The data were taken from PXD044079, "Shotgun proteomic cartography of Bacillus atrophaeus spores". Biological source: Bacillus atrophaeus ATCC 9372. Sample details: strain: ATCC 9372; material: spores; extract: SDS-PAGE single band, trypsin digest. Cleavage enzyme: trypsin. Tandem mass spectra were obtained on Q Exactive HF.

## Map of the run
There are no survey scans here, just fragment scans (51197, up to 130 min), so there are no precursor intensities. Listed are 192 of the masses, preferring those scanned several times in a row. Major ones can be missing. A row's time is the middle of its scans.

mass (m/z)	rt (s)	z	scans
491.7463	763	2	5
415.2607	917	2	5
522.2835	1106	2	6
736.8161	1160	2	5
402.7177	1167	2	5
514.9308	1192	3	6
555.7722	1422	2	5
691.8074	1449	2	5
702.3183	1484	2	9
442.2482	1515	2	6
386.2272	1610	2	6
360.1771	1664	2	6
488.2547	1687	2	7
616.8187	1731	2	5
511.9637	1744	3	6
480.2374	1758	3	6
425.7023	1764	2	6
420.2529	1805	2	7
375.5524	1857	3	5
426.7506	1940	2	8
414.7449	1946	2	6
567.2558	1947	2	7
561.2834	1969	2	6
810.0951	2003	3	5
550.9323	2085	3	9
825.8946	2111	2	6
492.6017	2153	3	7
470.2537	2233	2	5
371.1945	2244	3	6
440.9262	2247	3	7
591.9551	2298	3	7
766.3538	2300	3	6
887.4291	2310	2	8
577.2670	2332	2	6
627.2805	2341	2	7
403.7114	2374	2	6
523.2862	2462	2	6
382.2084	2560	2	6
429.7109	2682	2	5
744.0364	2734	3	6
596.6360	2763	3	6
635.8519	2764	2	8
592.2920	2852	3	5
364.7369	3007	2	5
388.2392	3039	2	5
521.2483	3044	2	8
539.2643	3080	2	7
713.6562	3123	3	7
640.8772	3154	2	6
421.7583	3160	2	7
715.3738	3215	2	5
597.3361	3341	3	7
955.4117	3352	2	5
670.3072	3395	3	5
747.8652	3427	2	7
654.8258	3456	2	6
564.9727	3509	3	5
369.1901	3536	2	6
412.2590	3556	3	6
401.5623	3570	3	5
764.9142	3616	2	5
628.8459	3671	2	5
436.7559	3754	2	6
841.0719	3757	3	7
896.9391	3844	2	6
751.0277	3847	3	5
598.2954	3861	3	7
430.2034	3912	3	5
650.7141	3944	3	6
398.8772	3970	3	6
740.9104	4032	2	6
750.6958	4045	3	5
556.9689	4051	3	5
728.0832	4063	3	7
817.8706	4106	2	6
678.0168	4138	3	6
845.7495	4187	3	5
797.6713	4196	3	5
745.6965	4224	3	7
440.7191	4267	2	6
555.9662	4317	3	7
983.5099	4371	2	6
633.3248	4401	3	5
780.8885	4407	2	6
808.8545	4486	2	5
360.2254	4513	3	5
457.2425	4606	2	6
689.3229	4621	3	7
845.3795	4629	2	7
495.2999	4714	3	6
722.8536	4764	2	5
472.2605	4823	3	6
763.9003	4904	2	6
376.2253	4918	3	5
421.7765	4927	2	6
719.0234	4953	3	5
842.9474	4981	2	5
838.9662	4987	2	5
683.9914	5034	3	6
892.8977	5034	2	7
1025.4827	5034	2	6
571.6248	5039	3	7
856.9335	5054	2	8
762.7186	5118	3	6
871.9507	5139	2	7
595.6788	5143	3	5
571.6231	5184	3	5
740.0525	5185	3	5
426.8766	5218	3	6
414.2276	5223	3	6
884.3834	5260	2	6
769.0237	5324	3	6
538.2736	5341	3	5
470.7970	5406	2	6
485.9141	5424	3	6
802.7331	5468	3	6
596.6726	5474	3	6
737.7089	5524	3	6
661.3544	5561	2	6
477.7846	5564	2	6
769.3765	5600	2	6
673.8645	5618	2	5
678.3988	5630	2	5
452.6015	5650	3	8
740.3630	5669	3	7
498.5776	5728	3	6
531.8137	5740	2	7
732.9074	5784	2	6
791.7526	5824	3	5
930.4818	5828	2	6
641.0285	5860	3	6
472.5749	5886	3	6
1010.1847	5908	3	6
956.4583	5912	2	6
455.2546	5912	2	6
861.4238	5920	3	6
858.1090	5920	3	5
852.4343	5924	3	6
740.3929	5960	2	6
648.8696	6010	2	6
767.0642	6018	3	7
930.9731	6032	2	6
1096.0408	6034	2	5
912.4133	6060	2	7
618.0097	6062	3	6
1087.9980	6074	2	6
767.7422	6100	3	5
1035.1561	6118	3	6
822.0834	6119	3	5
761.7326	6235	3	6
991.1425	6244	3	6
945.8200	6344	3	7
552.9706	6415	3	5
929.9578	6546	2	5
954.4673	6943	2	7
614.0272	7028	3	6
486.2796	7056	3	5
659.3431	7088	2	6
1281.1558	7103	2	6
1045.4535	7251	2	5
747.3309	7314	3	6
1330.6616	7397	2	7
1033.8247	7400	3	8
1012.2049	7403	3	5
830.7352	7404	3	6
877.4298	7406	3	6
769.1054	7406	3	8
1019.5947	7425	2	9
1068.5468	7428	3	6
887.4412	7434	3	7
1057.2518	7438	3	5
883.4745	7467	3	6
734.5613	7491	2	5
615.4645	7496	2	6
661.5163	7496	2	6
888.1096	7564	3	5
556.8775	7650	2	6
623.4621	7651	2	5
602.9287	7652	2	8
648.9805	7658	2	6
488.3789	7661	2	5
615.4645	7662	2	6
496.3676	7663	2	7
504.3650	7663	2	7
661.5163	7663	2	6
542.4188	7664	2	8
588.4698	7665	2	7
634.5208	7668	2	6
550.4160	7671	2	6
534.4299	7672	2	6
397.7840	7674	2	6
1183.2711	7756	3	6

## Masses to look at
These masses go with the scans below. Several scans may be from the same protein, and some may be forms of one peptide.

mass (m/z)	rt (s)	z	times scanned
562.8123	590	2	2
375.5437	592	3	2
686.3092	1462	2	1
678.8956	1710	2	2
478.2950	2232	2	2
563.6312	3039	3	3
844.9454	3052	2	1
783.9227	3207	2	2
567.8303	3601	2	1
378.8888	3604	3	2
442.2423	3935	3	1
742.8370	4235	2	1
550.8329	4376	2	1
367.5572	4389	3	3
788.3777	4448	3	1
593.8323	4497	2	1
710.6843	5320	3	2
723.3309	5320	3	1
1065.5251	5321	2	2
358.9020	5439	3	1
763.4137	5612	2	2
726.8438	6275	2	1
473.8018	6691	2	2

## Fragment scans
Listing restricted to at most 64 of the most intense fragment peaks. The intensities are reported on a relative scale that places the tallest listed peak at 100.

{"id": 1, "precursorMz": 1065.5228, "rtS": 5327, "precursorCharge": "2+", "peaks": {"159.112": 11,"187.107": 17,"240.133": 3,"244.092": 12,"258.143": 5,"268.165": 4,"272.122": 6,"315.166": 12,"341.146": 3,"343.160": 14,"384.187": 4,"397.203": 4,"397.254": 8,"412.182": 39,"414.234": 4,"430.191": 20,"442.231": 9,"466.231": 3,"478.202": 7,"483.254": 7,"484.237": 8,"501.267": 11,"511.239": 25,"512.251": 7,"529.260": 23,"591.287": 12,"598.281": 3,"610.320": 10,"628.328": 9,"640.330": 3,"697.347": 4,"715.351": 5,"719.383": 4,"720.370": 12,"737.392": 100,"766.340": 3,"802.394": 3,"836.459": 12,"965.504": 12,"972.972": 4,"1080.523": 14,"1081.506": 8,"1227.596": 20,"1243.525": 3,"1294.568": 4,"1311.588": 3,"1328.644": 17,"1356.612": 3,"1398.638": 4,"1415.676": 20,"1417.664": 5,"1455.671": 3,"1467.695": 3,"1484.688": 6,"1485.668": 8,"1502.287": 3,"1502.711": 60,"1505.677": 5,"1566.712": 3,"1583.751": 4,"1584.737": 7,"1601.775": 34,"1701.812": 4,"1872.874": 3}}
Fragment ions:
y3	397.254
y6	737.392
y7	836.459
y8	965.504
y9	1080.523
y10	1227.596
y11	1328.644
y12	1415.676
y13	1502.711
y14	1601.775
b2	187.107
b3	258.143
b4	315.166
b5	430.191
b6	529.260
b7	628.328
b9	802.394
b13	1294.568
y6-H2O	719.383
y6-NH3	720.370
y12-NH3	1398.638
y13-H2O	1484.688
y13-NH3	1485.668
y14-H2O	1583.751
y14-NH3	1584.737
b3-H2O	240.133
b5-H2O	412.182
b7-H2O	610.320
b8-H2O	697.347
a2	159.112
a6	501.267
int EN	244.092
int GDV	272.122
int PEN	341.146
int VAGD	343.160
int PENH	478.202
int PENHI	591.287
Match: SVAGDVVSSTFDEVPENHIK (high)
From: Transcription termination factor Rho (rho, A0ABM5M231)

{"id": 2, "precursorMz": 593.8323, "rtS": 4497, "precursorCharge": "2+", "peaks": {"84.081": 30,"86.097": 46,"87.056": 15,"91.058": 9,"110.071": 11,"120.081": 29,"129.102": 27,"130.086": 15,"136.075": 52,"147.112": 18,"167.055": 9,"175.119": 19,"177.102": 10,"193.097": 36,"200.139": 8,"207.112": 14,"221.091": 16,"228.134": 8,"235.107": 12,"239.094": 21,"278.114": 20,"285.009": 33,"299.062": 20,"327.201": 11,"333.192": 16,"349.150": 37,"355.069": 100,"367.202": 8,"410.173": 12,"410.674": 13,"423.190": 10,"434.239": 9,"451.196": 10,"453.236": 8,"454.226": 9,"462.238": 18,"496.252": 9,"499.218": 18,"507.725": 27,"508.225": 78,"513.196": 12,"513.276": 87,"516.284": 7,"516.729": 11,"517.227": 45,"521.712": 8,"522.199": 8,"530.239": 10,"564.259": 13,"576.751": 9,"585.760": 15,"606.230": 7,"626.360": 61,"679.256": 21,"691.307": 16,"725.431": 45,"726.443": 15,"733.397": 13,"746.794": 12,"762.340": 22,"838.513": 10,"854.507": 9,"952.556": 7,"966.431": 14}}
Fragment ions:
y1	175.119
y5	513.276
y6	626.360
y7	725.431
y8	838.513
y9	952.556
b2	235.107
b3	349.150
b4	462.238
y5-NH3	496.252
a2	207.112
a4	434.239
int NLV	327.201
L/I immonium	86.097
N immonium	87.056
Y immonium	136.075
Match: AYNLVIPPSGR (high)
From: Transcription termination factor Rho (rho, A0ABM5M231)

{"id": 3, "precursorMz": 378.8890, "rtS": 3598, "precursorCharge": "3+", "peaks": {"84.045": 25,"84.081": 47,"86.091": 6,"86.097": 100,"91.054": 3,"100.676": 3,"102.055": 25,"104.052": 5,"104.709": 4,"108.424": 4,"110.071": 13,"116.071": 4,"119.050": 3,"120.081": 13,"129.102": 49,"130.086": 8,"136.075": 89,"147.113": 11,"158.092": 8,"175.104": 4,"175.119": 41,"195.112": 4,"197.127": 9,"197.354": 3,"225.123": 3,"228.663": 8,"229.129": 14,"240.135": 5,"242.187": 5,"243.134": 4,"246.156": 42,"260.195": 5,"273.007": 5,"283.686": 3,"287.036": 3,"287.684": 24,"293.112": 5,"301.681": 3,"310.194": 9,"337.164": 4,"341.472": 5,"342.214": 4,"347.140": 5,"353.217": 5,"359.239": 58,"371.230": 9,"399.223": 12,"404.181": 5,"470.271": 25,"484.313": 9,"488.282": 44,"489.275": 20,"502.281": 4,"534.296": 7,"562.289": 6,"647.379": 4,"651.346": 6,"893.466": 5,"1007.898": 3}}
Fragment ions:
y1	175.119
y2	246.156
y3	359.239
y4	488.282
y5	651.346
y7	893.466
b2	242.187
b3	371.230
b4	484.313
b5	647.379
y1-NH3	158.092
y2-NH3	229.129
y3-NH3	342.214
y4-H2O	470.271
y8-H2O++	502.281
b3-H2O	353.217
int EL-H2O	225.123
int EL	243.134
int YE	293.112
E-H2O immonium	84.045
K-NH3 immonium	84.081
L/I immonium	86.097
E immonium	102.055
Y immonium	136.075
Match: LKELYELAR (high)
From: Transcription termination factor Rho (rho, A0ABM5M231)

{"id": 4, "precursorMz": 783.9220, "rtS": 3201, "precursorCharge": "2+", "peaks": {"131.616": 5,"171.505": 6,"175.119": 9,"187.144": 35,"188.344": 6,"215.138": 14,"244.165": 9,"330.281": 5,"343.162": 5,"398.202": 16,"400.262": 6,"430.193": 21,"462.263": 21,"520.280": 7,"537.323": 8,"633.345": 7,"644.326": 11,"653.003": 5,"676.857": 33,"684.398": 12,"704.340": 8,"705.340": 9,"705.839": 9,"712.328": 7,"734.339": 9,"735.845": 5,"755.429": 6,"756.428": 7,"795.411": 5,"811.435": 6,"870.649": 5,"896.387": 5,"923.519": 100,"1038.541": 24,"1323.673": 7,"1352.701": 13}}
Fragment ions:
y2	244.165
y3	400.262
y4	537.323
y5	684.398
y6	755.429
y8	923.519
y8++	462.263
y9	1038.541
y12++	633.345
y13	1352.701
y13++	676.857
b2	215.138
b7	644.326
b13	1323.673
b5-H2O	398.202
a2	187.144
int GGID	343.162
Match: TLSGGIDPAAFHRPK (high)
From: Transcription termination factor Rho (rho, A0ABM5M231)

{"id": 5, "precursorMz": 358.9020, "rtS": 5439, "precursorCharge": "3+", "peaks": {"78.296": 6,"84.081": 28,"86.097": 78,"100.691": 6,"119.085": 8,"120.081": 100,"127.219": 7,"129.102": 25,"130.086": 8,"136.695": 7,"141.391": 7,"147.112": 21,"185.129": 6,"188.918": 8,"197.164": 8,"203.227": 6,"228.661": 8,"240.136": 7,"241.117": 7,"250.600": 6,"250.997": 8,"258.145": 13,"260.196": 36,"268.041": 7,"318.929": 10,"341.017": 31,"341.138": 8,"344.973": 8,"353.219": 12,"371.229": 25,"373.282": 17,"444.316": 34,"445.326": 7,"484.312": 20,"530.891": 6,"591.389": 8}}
Fragment ions:
y1	147.112
y2	260.196
y3	373.282
y4	444.316
y5	591.389
b2	258.145
b3	371.229
b4	484.312
y1-H2O	129.102
y1-NH3	130.086
b2-H2O	240.136
b2-NH3	241.117
b3-H2O	353.219
int AI	185.129
K-NH3 immonium	84.081
L/I immonium	86.097
F immonium	120.081
Match: KELIFAILK (high)
From: Transcription termination factor Rho (rho, A0ABM5M231)

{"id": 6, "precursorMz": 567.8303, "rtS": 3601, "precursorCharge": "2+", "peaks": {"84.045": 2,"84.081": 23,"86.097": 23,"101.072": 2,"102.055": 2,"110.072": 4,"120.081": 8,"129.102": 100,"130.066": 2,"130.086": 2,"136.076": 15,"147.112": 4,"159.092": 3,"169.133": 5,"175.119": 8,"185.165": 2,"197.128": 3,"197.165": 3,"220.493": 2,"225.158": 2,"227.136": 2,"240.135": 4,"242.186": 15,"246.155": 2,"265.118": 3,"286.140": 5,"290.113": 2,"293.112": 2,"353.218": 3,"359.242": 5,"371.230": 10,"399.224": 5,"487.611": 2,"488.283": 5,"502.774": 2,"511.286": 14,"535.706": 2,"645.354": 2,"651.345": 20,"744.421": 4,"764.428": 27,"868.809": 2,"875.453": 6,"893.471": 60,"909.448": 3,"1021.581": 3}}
Same neutral mass as scan 3, in a different charge state and at about the same time. Shared peaks include that scan's b2, b3, y1, y2, y3, y4, y5 and y7.
Fragment ions:
y1	175.119
y2	246.155
y3	359.242
y4	488.283
y5	651.345
y6	764.428
y7	893.471
y8++	511.286
b2	242.186
b3	371.230
y7-H2O	875.453
y8-NH3++	502.774
b2-NH3	225.158
b3-H2O	353.218
int YE-CO	265.118
int YE	293.112
E-H2O immonium	84.045
K-NH3 immonium	84.081
L/I immonium	86.097
E immonium	102.055
Y immonium	136.076
Match: LKELYELAR (high)
From: Transcription termination factor Rho (rho, A0ABM5M231)

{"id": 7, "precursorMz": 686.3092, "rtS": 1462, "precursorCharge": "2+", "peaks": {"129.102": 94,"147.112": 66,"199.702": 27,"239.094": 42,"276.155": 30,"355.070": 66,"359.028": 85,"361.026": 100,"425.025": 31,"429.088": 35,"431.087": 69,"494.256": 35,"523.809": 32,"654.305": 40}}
Fragment ions:
y1	147.112
y2	276.155
y4	494.256
y1-H2O	129.102
parent-CH4SO++	654.305
Match: KTM[+15.9949]SDSPDFAEK (fairly high)
From: Transcription termination factor Rho (rho, A0ABM5M231)

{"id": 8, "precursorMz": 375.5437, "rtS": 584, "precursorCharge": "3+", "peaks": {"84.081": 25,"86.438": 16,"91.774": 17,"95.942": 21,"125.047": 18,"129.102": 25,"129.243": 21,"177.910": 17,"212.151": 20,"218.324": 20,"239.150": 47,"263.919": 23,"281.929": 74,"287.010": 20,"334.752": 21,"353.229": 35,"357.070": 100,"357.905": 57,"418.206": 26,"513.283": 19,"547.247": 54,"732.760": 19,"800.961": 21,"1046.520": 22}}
Fragment ions:
y3	418.206
y4	547.247
y8++	513.283
b3	353.229
b2-NH3	239.150
K-NH3 immonium	84.081
Match: VRPPKENER (high)
From: Transcription termination factor Rho (rho, A0ABM5M231)

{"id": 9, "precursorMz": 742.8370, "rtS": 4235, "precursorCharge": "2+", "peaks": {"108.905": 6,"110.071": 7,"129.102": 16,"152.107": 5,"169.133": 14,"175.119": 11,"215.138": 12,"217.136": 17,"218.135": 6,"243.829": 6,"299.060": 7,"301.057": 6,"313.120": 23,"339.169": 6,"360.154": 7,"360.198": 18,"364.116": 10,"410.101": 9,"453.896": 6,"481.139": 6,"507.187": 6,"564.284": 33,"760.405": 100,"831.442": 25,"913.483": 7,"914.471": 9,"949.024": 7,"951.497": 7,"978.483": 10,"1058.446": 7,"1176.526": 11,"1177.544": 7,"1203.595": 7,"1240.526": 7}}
Fragment ions:
y1	175.119
y3	360.198
y5	564.284
y7	760.405
y8	831.442
y9	978.483
y11	1240.526
b3	360.154
b4	507.187
a2	217.136
int DM[+15.9949]M[+15.9949]	410.101
int DM[+15.9949]M[+15.9949]A	481.139
Match: IMDM[+15.9949]M[+15.9949]APVGFGQR (high)
From: Transcription termination factor Rho (rho, A0ABM5M231)

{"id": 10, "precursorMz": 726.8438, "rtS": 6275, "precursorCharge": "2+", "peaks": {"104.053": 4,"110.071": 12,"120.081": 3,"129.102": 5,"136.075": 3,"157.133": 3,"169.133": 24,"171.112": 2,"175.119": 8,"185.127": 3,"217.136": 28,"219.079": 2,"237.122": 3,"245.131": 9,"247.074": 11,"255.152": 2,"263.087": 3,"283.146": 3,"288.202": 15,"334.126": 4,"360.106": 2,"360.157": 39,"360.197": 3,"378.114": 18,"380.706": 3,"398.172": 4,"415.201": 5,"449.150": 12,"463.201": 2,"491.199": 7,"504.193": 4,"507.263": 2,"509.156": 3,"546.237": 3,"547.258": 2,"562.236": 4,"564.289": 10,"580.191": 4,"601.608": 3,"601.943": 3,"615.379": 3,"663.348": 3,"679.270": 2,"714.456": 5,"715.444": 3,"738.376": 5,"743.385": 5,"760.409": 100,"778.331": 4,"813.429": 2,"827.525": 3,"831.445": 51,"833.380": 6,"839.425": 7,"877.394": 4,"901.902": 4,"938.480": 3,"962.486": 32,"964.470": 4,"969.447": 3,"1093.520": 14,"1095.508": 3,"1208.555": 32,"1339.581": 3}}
Compared with scan 9, the neutral mass is about 31.99 Da lighter. Shared peaks include that scan's b3, y1, y3, y5, y7 and y8. Shifted by that mass: scan 9's y11 to 1208.555.
Fragment ions:
y1	175.119
y3	360.197
y4	507.263
y5	564.289
y6	663.348
y7	760.409
y7++	380.706
y8	831.445
y9	962.486
y10	1093.520
y10++	547.258
y11	1208.555
y12	1339.581
b2	245.131
b3	360.157
b4	491.199
y7-NH3	743.385
a2	217.136
a4	463.201
int MD-CO	219.079
int MD	247.074
int MM	263.087
int MMA	334.126
int MDM	378.114
int DMMA	449.150
int MDMM	509.156
M immonium	104.053
F immonium	120.081
Match: IMDMMAPVGFGQR (high)
From: Transcription termination factor Rho (rho, A0ABM5M231)

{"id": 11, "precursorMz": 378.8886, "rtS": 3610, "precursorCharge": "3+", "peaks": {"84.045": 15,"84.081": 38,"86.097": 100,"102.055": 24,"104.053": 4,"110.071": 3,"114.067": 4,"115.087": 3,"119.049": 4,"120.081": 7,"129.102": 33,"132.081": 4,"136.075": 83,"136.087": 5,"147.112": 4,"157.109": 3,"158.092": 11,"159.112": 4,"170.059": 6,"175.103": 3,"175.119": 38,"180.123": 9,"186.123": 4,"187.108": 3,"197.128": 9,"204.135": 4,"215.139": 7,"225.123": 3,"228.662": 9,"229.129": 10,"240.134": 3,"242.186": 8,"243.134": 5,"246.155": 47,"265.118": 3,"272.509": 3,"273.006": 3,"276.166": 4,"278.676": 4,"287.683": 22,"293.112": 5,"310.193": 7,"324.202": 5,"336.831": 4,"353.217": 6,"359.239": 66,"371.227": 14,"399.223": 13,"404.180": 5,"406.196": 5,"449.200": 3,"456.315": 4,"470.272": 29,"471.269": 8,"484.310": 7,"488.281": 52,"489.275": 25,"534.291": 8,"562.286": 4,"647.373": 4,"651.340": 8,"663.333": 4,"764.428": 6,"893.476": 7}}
Same precursor as scan 3 and at about the same time. Recurring here: scan 3's b4, b5, y1, y2, y3, y4, y5 and y7.
Fragment ions:
y1	175.119
y2	246.155
y3	359.239
y3++	180.123
y4	488.281
y5	651.340
y6	764.428
y7	893.476
b2	242.186
b3	371.227
b4	484.310
b5	647.373
y1-H2O	157.109
y1-NH3	158.092
y2-NH3	229.129
y4-H2O	470.272
b3-H2O	353.217
a4	456.315
int EL-CO	215.139
int EL-H2O	225.123
int EL	243.134
int YE-CO	265.118
int YE	293.112
int ELY	406.196
int KELY	534.291
E-H2O immonium	84.045
K-NH3 immonium	84.081
L/I immonium	86.097
E immonium	102.055
Y immonium	136.075
Match: LKELYELAR (high)
From: Transcription termination factor Rho (rho, A0ABM5M231)

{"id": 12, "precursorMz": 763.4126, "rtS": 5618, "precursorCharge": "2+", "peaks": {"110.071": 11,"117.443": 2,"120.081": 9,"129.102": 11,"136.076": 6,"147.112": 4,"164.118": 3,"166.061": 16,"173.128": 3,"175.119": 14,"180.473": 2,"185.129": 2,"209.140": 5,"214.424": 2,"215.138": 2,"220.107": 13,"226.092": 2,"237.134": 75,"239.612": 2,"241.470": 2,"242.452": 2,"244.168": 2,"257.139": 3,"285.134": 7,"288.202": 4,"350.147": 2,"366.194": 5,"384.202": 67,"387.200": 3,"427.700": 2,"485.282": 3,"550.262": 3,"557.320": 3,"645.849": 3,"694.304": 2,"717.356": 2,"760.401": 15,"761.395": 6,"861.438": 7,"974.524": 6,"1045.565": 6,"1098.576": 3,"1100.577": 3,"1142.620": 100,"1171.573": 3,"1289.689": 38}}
Fragment ions:
y1	175.119
y3	387.200
y4	550.262
y6	760.401
y7	861.438
y8	974.524
y9	1045.565
y10	1142.620
y11	1289.689
b2	237.134
b3	384.202
b3-H2O	366.194
a2	209.140
int AL	185.129
int LT	215.138
int HF-CO	257.139
int HF	285.134
H immonium	110.071
F immonium	120.081
Y immonium	136.076
Match: VHFPALTPLYPDR (high)
From: Transcription termination factor Rho (rho, A0ABM5M231)

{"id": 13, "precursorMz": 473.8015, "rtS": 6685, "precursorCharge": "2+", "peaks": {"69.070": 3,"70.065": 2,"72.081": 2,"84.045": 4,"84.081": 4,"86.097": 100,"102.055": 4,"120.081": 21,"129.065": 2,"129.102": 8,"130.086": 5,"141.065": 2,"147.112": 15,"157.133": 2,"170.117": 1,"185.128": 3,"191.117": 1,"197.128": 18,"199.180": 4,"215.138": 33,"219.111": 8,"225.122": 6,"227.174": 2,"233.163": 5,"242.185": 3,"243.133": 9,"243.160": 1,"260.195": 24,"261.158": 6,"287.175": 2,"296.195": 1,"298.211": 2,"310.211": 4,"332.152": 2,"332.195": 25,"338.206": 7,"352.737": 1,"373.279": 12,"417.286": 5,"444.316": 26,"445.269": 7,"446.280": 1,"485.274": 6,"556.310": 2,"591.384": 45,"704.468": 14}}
Against scan 5, this peptide measures about 128.10 Da lighter. The peaks in common include scan 5's y1, y2, y3, y4 and y5. Shifted by that mass: scan 5's b3 to 243.133 (b2 here).
Fragment ions:
y1	147.112
y2	260.195
y3	373.279
y4	444.316
y5	591.384
y5++	296.195
y6	704.468
y6++	352.737
b2	243.133
y1-H2O	129.102
y1-NH3	130.086
y2-H2O	242.185
b2-H2O	225.122
b3-H2O	338.206
b4-H2O	485.274
b5-H2O	556.310
a1	102.055
a2	215.138
int AI-CO	157.133
int AI	185.128
int FA-CO	191.117
int LI-CO	199.180
int FA	219.111
int LI	227.174
int IF-CO	233.163
int IF	261.158
int AIL	298.211
int IFA	332.195
E-H2O immonium	84.045
K-NH3 immonium	84.081
L/I immonium	86.097
F immonium	120.081
Match: ELIFAILK (high)
From: Transcription termination factor Rho (rho, A0ABM5M231)

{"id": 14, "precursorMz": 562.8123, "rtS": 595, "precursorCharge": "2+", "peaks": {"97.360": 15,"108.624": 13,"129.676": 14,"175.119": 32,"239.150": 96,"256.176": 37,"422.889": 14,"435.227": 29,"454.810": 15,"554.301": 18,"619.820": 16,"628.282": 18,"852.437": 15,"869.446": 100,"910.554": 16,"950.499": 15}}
Fragment ions:
y1	175.119
y7	869.446
y7++	435.227
b2	256.176
b8	950.499
b2-NH3	239.150
parent-NH3++	554.301
Match: VRPPKENER (fairly high)
From: Transcription termination factor Rho (rho, A0ABM5M231)

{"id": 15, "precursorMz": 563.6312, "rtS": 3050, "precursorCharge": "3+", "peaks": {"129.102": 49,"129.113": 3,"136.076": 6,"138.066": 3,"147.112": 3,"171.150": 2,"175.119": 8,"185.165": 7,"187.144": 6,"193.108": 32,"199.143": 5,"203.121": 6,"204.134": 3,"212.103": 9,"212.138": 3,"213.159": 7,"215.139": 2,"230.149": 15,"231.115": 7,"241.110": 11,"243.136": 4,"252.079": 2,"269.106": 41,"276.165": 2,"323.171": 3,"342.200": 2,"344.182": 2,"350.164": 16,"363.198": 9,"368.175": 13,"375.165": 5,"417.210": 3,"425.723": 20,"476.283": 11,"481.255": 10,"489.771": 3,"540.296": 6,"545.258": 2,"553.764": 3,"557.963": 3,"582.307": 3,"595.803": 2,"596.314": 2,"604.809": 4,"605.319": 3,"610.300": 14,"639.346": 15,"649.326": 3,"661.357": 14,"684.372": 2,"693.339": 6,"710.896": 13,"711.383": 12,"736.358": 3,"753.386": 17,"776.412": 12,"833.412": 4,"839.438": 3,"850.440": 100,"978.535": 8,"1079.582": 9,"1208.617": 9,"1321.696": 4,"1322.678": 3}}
Fragment ions:
y1	175.119
y2	276.165
y3	363.198
y4	476.283
y5	639.346
y6	753.386
y7	850.440
y7++	425.723
y8	978.535
y8++	489.771
y9	1079.582
y9++	540.296
y10	1208.617
y10++	604.809
y11	1321.696
y11++	661.357
y12++	710.896
y13++	776.412
b2	269.106
b3	368.175
b4	481.255
b5	610.300
b7	839.438
y6-NH3	736.358
y7-NH3	833.412
y7-NH3++	417.210
y10-H2O++	595.803
b3-H2O	350.164
b6-H2O	693.339
a2	241.110
a5	582.307
int VL-CO	185.165
int MV-CO	203.121
int PN	212.103
int TK-H2O	212.138
int VL	213.159
int LE-CO	215.139
int TK	230.149
int MV	231.115
int LE	243.136
int VLE	342.200
int LET	344.182
int PNY	375.165
R immonium	129.113
Y immonium	136.076
Match: HMVLETKPNYLSTR (high)
From: Transcription termination factor Rho (rho, A0ABM5M231)

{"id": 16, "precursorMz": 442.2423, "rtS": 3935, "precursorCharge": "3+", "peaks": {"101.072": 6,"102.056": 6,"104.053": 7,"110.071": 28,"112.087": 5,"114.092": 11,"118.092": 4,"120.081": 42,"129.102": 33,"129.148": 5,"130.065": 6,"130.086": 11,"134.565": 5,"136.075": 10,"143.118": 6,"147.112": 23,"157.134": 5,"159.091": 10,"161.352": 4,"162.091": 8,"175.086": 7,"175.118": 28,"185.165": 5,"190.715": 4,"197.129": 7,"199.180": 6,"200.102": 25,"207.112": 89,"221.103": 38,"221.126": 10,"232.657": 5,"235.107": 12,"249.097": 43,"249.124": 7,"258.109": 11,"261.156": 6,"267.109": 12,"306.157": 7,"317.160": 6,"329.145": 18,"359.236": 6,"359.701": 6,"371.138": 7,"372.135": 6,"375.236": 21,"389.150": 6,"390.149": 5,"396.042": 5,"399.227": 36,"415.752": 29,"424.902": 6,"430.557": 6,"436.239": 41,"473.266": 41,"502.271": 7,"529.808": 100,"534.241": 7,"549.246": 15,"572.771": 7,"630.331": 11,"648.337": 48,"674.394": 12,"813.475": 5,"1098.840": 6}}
Fragment ions:
y1	175.118
y3	375.236
y5	674.394
y6++	415.752
y7++	473.266
y8++	529.808
y9+++	399.227
b2	267.109
y6-NH3	813.475
b2-H2O	249.097
b5-H2O++	317.160
a1	102.056
parent-H2O+++	436.239
H immonium	110.071
R-NH3 immonium	112.087
W immonium	159.091
Match: EHLDRLWSIR (high)
From: Transcription termination factor Rho (rho, A0ABM5M231)

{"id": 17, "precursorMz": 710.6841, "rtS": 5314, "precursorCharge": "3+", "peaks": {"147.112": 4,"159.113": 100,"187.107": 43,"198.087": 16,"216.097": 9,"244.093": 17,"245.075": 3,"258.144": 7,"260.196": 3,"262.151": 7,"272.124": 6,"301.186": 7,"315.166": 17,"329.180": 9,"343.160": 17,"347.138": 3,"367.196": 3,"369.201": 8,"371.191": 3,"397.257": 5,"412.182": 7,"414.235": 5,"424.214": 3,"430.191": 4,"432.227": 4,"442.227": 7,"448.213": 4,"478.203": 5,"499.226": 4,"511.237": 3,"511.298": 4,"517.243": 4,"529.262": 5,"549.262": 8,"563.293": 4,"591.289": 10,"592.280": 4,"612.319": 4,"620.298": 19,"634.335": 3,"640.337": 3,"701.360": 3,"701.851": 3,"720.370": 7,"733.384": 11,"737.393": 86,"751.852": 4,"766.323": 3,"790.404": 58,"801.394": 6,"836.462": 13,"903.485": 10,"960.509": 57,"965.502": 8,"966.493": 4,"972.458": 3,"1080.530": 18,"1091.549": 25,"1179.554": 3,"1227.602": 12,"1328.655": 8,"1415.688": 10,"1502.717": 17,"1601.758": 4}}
Same neutral mass as scan 1, at another charge and at about the same time. The peaks in common include scan 1's y7, y8, y9, y10, y11, y12, y13 and y14.
Fragment ions:
y1	147.112
y2	260.196
y3	397.257
y4	511.298
y5	640.337
y6	737.393
y6++	369.201
y7	836.462
y8	965.502
y9	1080.530
y10	1227.602
y11	1328.655
y12	1415.688
y13	1502.717
y13++	751.852
y14	1601.758
y14++	801.394
y18++	972.458
b2	187.107
b3	258.144
b4	315.166
b5	430.191
b6	529.262
y6-NH3	720.370
b5-H2O	412.182
a2	159.113
int EN-CO	216.097
int EN	244.093
int DE	245.075
int GDV	272.124
int VAGD	343.160
int GDVV	371.191
int PENH	478.203
int PENHI	591.289
Match: SVAGDVVSSTFDEVPENHIK (high)
From: Transcription termination factor Rho (rho, A0ABM5M231)

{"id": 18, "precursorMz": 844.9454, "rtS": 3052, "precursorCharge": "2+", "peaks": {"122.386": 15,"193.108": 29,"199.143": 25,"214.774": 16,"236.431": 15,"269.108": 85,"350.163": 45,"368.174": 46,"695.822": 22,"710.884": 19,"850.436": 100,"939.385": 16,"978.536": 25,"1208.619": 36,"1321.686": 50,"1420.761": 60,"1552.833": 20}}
The same neutral mass as scan 15, at another charge and at about the same time. The peaks in common include scan 15's b2, b3, y7, y8, y10, y11 and y12++.
Fragment ions:
y7	850.436
y8	978.536
y10	1208.619
y11	1321.686
y12	1420.761
y12++	710.884
b2	269.108
b3	368.174
b3-H2O	350.163
Match: HMVLETKPNYLSTR (fairly high)
From: Transcription termination factor Rho (rho, A0ABM5M231)

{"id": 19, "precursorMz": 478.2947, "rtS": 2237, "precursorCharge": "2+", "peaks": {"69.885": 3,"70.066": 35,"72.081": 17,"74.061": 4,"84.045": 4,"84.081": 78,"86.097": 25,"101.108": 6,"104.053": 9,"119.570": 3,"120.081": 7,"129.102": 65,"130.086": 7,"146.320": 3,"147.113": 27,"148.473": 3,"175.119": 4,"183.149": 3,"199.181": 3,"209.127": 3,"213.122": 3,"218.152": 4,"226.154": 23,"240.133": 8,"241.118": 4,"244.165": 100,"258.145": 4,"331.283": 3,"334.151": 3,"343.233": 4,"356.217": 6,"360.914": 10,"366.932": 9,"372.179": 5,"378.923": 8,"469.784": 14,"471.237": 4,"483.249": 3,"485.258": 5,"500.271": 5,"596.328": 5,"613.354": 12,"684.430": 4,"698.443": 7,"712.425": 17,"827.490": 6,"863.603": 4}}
Fragment ions:
y1	147.113
y2	244.165
y3	343.233
y6	698.443
y7	827.490
b2	258.145
b4	500.271
b5	613.354
b6	712.425
y1-H2O	129.102
y1-NH3	130.086
y2-H2O	226.154
b2-H2O	240.133
b2-NH3	241.118
b4-NH3	483.249
b5-NH3	596.328
a1	101.108
a6	684.430
parent-NH3++	469.784
int ELL	356.217
int EEL	372.179
int EELL	485.258
P immonium	70.066
V immonium	72.081
E-H2O immonium	84.045
K-NH3 immonium	84.081
L/I immonium	86.097
Match: KEELLVPK (high)
From: Transcription termination factor Rho (rho, A0ABM5M231)

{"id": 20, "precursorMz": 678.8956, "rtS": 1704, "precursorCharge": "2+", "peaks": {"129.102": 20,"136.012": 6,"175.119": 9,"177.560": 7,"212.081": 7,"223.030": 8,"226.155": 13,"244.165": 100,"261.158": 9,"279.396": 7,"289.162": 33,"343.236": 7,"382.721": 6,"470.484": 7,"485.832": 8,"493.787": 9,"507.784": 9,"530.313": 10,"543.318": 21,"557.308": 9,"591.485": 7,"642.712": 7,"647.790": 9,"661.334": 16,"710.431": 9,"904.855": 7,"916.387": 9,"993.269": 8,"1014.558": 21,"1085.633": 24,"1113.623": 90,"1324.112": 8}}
Against scan 19, the neutral mass is about 401.20 Da heavier. The peaks in common include that scan's y2 and y3. Moved by the same mass: scan 19's b5 to 1014.558 (b9 here), b6 to 1113.623 (b10 here).
Fragment ions:
y2	244.165
y3	343.236
b5	530.313
b9	1014.558
b9++	507.784
b10	1113.623
b10++	557.308
y1-H2O	129.102
y2-H2O	226.155
a10	1085.633
Match: SGTRKEELLVPK (fairly high)
From: Transcription termination factor Rho (rho, A0ABM5M231)

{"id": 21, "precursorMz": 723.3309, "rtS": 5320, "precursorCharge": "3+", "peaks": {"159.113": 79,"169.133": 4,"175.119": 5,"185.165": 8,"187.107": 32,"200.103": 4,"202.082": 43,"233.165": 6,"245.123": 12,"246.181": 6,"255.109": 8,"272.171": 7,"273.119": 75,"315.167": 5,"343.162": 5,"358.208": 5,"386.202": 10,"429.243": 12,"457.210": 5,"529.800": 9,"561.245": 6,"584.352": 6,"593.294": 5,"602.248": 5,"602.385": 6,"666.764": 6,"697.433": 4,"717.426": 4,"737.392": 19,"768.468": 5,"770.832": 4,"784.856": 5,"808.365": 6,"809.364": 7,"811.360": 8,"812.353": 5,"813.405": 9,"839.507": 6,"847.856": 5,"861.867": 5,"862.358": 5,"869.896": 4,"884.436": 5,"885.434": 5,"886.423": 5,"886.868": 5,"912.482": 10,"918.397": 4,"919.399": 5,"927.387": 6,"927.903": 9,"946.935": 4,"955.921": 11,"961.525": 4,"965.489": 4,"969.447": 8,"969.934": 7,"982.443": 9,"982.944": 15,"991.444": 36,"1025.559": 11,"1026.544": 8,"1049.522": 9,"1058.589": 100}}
Fragment ions:
y6	737.392
y8	965.489
y13++	770.832
y15++	869.896
y17++	955.921
y18++	991.444
b2	187.107
b4	315.167
y14-H2O++	811.360
y16-H2O++	918.397
y18-H2O++	982.443
y18-NH3++	982.944
b10-H2O	885.434
a2	159.113
int VAGD	343.162
Match: SVAGDVVSSTFDEVPENHIK with a calcium ion in place of two protons (+37.947 Da) (unlocalised) (low)
From: Transcription termination factor Rho (rho, A0ABM5M231), if the peptide is right

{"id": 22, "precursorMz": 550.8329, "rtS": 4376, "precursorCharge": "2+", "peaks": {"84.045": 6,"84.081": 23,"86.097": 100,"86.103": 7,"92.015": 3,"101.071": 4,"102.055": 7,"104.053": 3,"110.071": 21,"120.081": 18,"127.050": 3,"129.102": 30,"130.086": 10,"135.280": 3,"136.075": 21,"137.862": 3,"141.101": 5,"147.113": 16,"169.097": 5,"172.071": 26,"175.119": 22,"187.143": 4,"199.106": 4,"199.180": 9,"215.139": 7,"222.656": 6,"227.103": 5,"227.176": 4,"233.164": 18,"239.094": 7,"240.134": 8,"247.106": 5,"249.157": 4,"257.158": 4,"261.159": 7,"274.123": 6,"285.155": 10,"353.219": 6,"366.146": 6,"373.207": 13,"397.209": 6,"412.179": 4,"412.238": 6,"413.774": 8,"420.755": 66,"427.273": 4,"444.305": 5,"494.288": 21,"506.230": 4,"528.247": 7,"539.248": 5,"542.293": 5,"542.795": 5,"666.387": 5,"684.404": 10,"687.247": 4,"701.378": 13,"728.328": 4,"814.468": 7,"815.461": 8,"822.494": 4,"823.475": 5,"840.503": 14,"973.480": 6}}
Fragment ions:
y1	175.119
y3	444.305
y7	840.503
y7++	420.755
y8++	494.288
b2	261.159
y3-NH3	427.273
y7-H2O	822.494
y7-NH3	823.475
y7-NH3++	412.238
a2	233.164
int PA-CO	141.101
int PA	169.097
int PAID	397.209
int PAIDIR	666.387
L/I immonium	86.097
F immonium	120.081
Match: IFPAIDIRR (fairly high)
From: Transcription termination factor Rho (rho, A0ABM5M231)

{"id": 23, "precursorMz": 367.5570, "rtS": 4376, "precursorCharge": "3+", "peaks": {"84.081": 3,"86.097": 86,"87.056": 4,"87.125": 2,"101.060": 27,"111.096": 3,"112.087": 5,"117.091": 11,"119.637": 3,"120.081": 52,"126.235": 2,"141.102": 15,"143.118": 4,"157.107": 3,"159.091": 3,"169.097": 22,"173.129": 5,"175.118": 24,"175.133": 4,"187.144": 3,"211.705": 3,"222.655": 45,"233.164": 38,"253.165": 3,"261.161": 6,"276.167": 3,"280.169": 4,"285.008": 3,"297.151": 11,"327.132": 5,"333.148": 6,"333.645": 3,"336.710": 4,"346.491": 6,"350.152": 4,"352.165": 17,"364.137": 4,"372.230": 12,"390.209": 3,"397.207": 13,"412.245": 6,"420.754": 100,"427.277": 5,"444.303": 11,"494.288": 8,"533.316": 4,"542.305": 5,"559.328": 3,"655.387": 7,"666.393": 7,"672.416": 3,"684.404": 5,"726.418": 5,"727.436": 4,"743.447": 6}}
The same neutral mass as scan 22, at another charge and at about the same time. Shared peaks include that scan's b2, y1, y3, y7++ and y8++.
Fragment ions:
y1	175.118
y3	444.303
y3++	222.655
y4	559.328
y4++	280.169
y5	672.416
y5++	336.710
y6	743.447
y6++	372.230
y7++	420.754
y8++	494.288
b2	261.161
y1-H2O	157.107
y3-NH3	427.277
y4-NH3	542.305
y5-NH3	655.387
y6-NH3	726.418
y7-NH3++	412.245
a2	233.164
int PA-CO	141.102
int PA	169.097
int PAID	397.207
int PAIDIR	666.393
L/I immonium	86.097
R-NH3 immonium	112.087
F immonium	120.081
Match: IFPAIDIRR (high)
From: Transcription termination factor Rho (rho, A0ABM5M231)

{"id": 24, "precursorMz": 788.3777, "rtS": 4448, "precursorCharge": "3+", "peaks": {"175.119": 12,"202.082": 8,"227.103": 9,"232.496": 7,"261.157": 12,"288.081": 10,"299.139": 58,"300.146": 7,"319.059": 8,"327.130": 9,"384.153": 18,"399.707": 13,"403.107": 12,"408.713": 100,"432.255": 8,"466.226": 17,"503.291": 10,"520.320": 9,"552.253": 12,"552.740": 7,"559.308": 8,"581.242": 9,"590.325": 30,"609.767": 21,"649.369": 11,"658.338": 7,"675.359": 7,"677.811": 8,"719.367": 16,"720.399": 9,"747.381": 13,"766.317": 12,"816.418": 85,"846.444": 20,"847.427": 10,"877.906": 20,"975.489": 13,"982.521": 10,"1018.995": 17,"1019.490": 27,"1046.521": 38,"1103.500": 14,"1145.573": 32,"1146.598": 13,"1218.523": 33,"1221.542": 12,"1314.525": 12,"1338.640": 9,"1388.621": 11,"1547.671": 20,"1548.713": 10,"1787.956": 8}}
Fragment ions:
y1	175.119
y3	432.255
y4	503.291
y5	590.325
y6	719.367
y7	816.418
y7++	408.713
y8++	466.226
y10	1103.500
y10++	552.253
y11	1218.523
y11++	609.767
y13	1388.621
y19++	1018.995
b2	327.130
b3	384.153
b6	747.381
b7	846.444
b8	975.489
b9	1046.521
b14	1547.671
y7-H2O++	399.707
a2	299.139
int PE	227.103
int N[+0.9840]GD	288.081
int N[+0.9840]GDD	403.107
y19++ isotope	1019.490
Match: YYGLLHVEAVN[+0.9840]GDDPESAKER (high)
From: Transcription termination factor Rho (rho, A0ABM5M231)

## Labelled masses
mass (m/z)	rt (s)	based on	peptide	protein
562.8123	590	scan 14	VRPPKENER	rho
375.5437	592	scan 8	VRPPKENER	rho
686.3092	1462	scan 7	KTM[+15.9949]SDSPDFAEK	rho
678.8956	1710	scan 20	SGTRKEELLVPK	rho
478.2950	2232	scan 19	KEELLVPK	rho
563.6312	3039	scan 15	HMVLETKPNYLSTR	rho
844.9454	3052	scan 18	HMVLETKPNYLSTR	rho
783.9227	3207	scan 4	TLSGGIDPAAFHRPK	rho
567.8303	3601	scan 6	LKELYELAR	rho
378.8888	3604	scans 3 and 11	LKELYELAR	rho
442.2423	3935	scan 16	EHLDRLWSIR	rho
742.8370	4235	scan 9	IMDM[+15.9949]M[+15.9949]APVGFGQR	rho
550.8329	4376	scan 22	IFPAIDIRR	rho
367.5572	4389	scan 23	IFPAIDIRR	rho
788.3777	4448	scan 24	YYGLLHVEAVN[+0.9840]GDDPESAKER	rho
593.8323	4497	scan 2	AYNLVIPPSGR	rho
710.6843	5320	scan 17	SVAGDVVSSTFDEVPENHIK	rho
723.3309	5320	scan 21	SVAGDVVSSTFDEVPENHIK with a calcium ion in place of two protons (+37.947 Da) (unlocalised) (only a guess)	rho, if the peptide is right
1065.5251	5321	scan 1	SVAGDVVSSTFDEVPENHIK	rho
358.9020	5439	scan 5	KELIFAILK	rho
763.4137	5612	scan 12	VHFPALTPLYPDR	rho
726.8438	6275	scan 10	IMDMMAPVGFGQR	rho
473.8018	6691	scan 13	ELIFAILK	rho

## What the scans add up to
- Scans 1, 2, 3, 4, 5, 6, 7, 8, 9, 10, 11, 12, 13, 14, 15, 16, 17, 18, 19, 20, 22, 23 and 24: 16 peptides of Transcription termination factor Rho (rho, A0ABM5M231). These scans cover residues 14-22, 35-43, 103-172, 221-240, 272-297 and 353-395 of its 427 residues. Scan 21 may belong here too.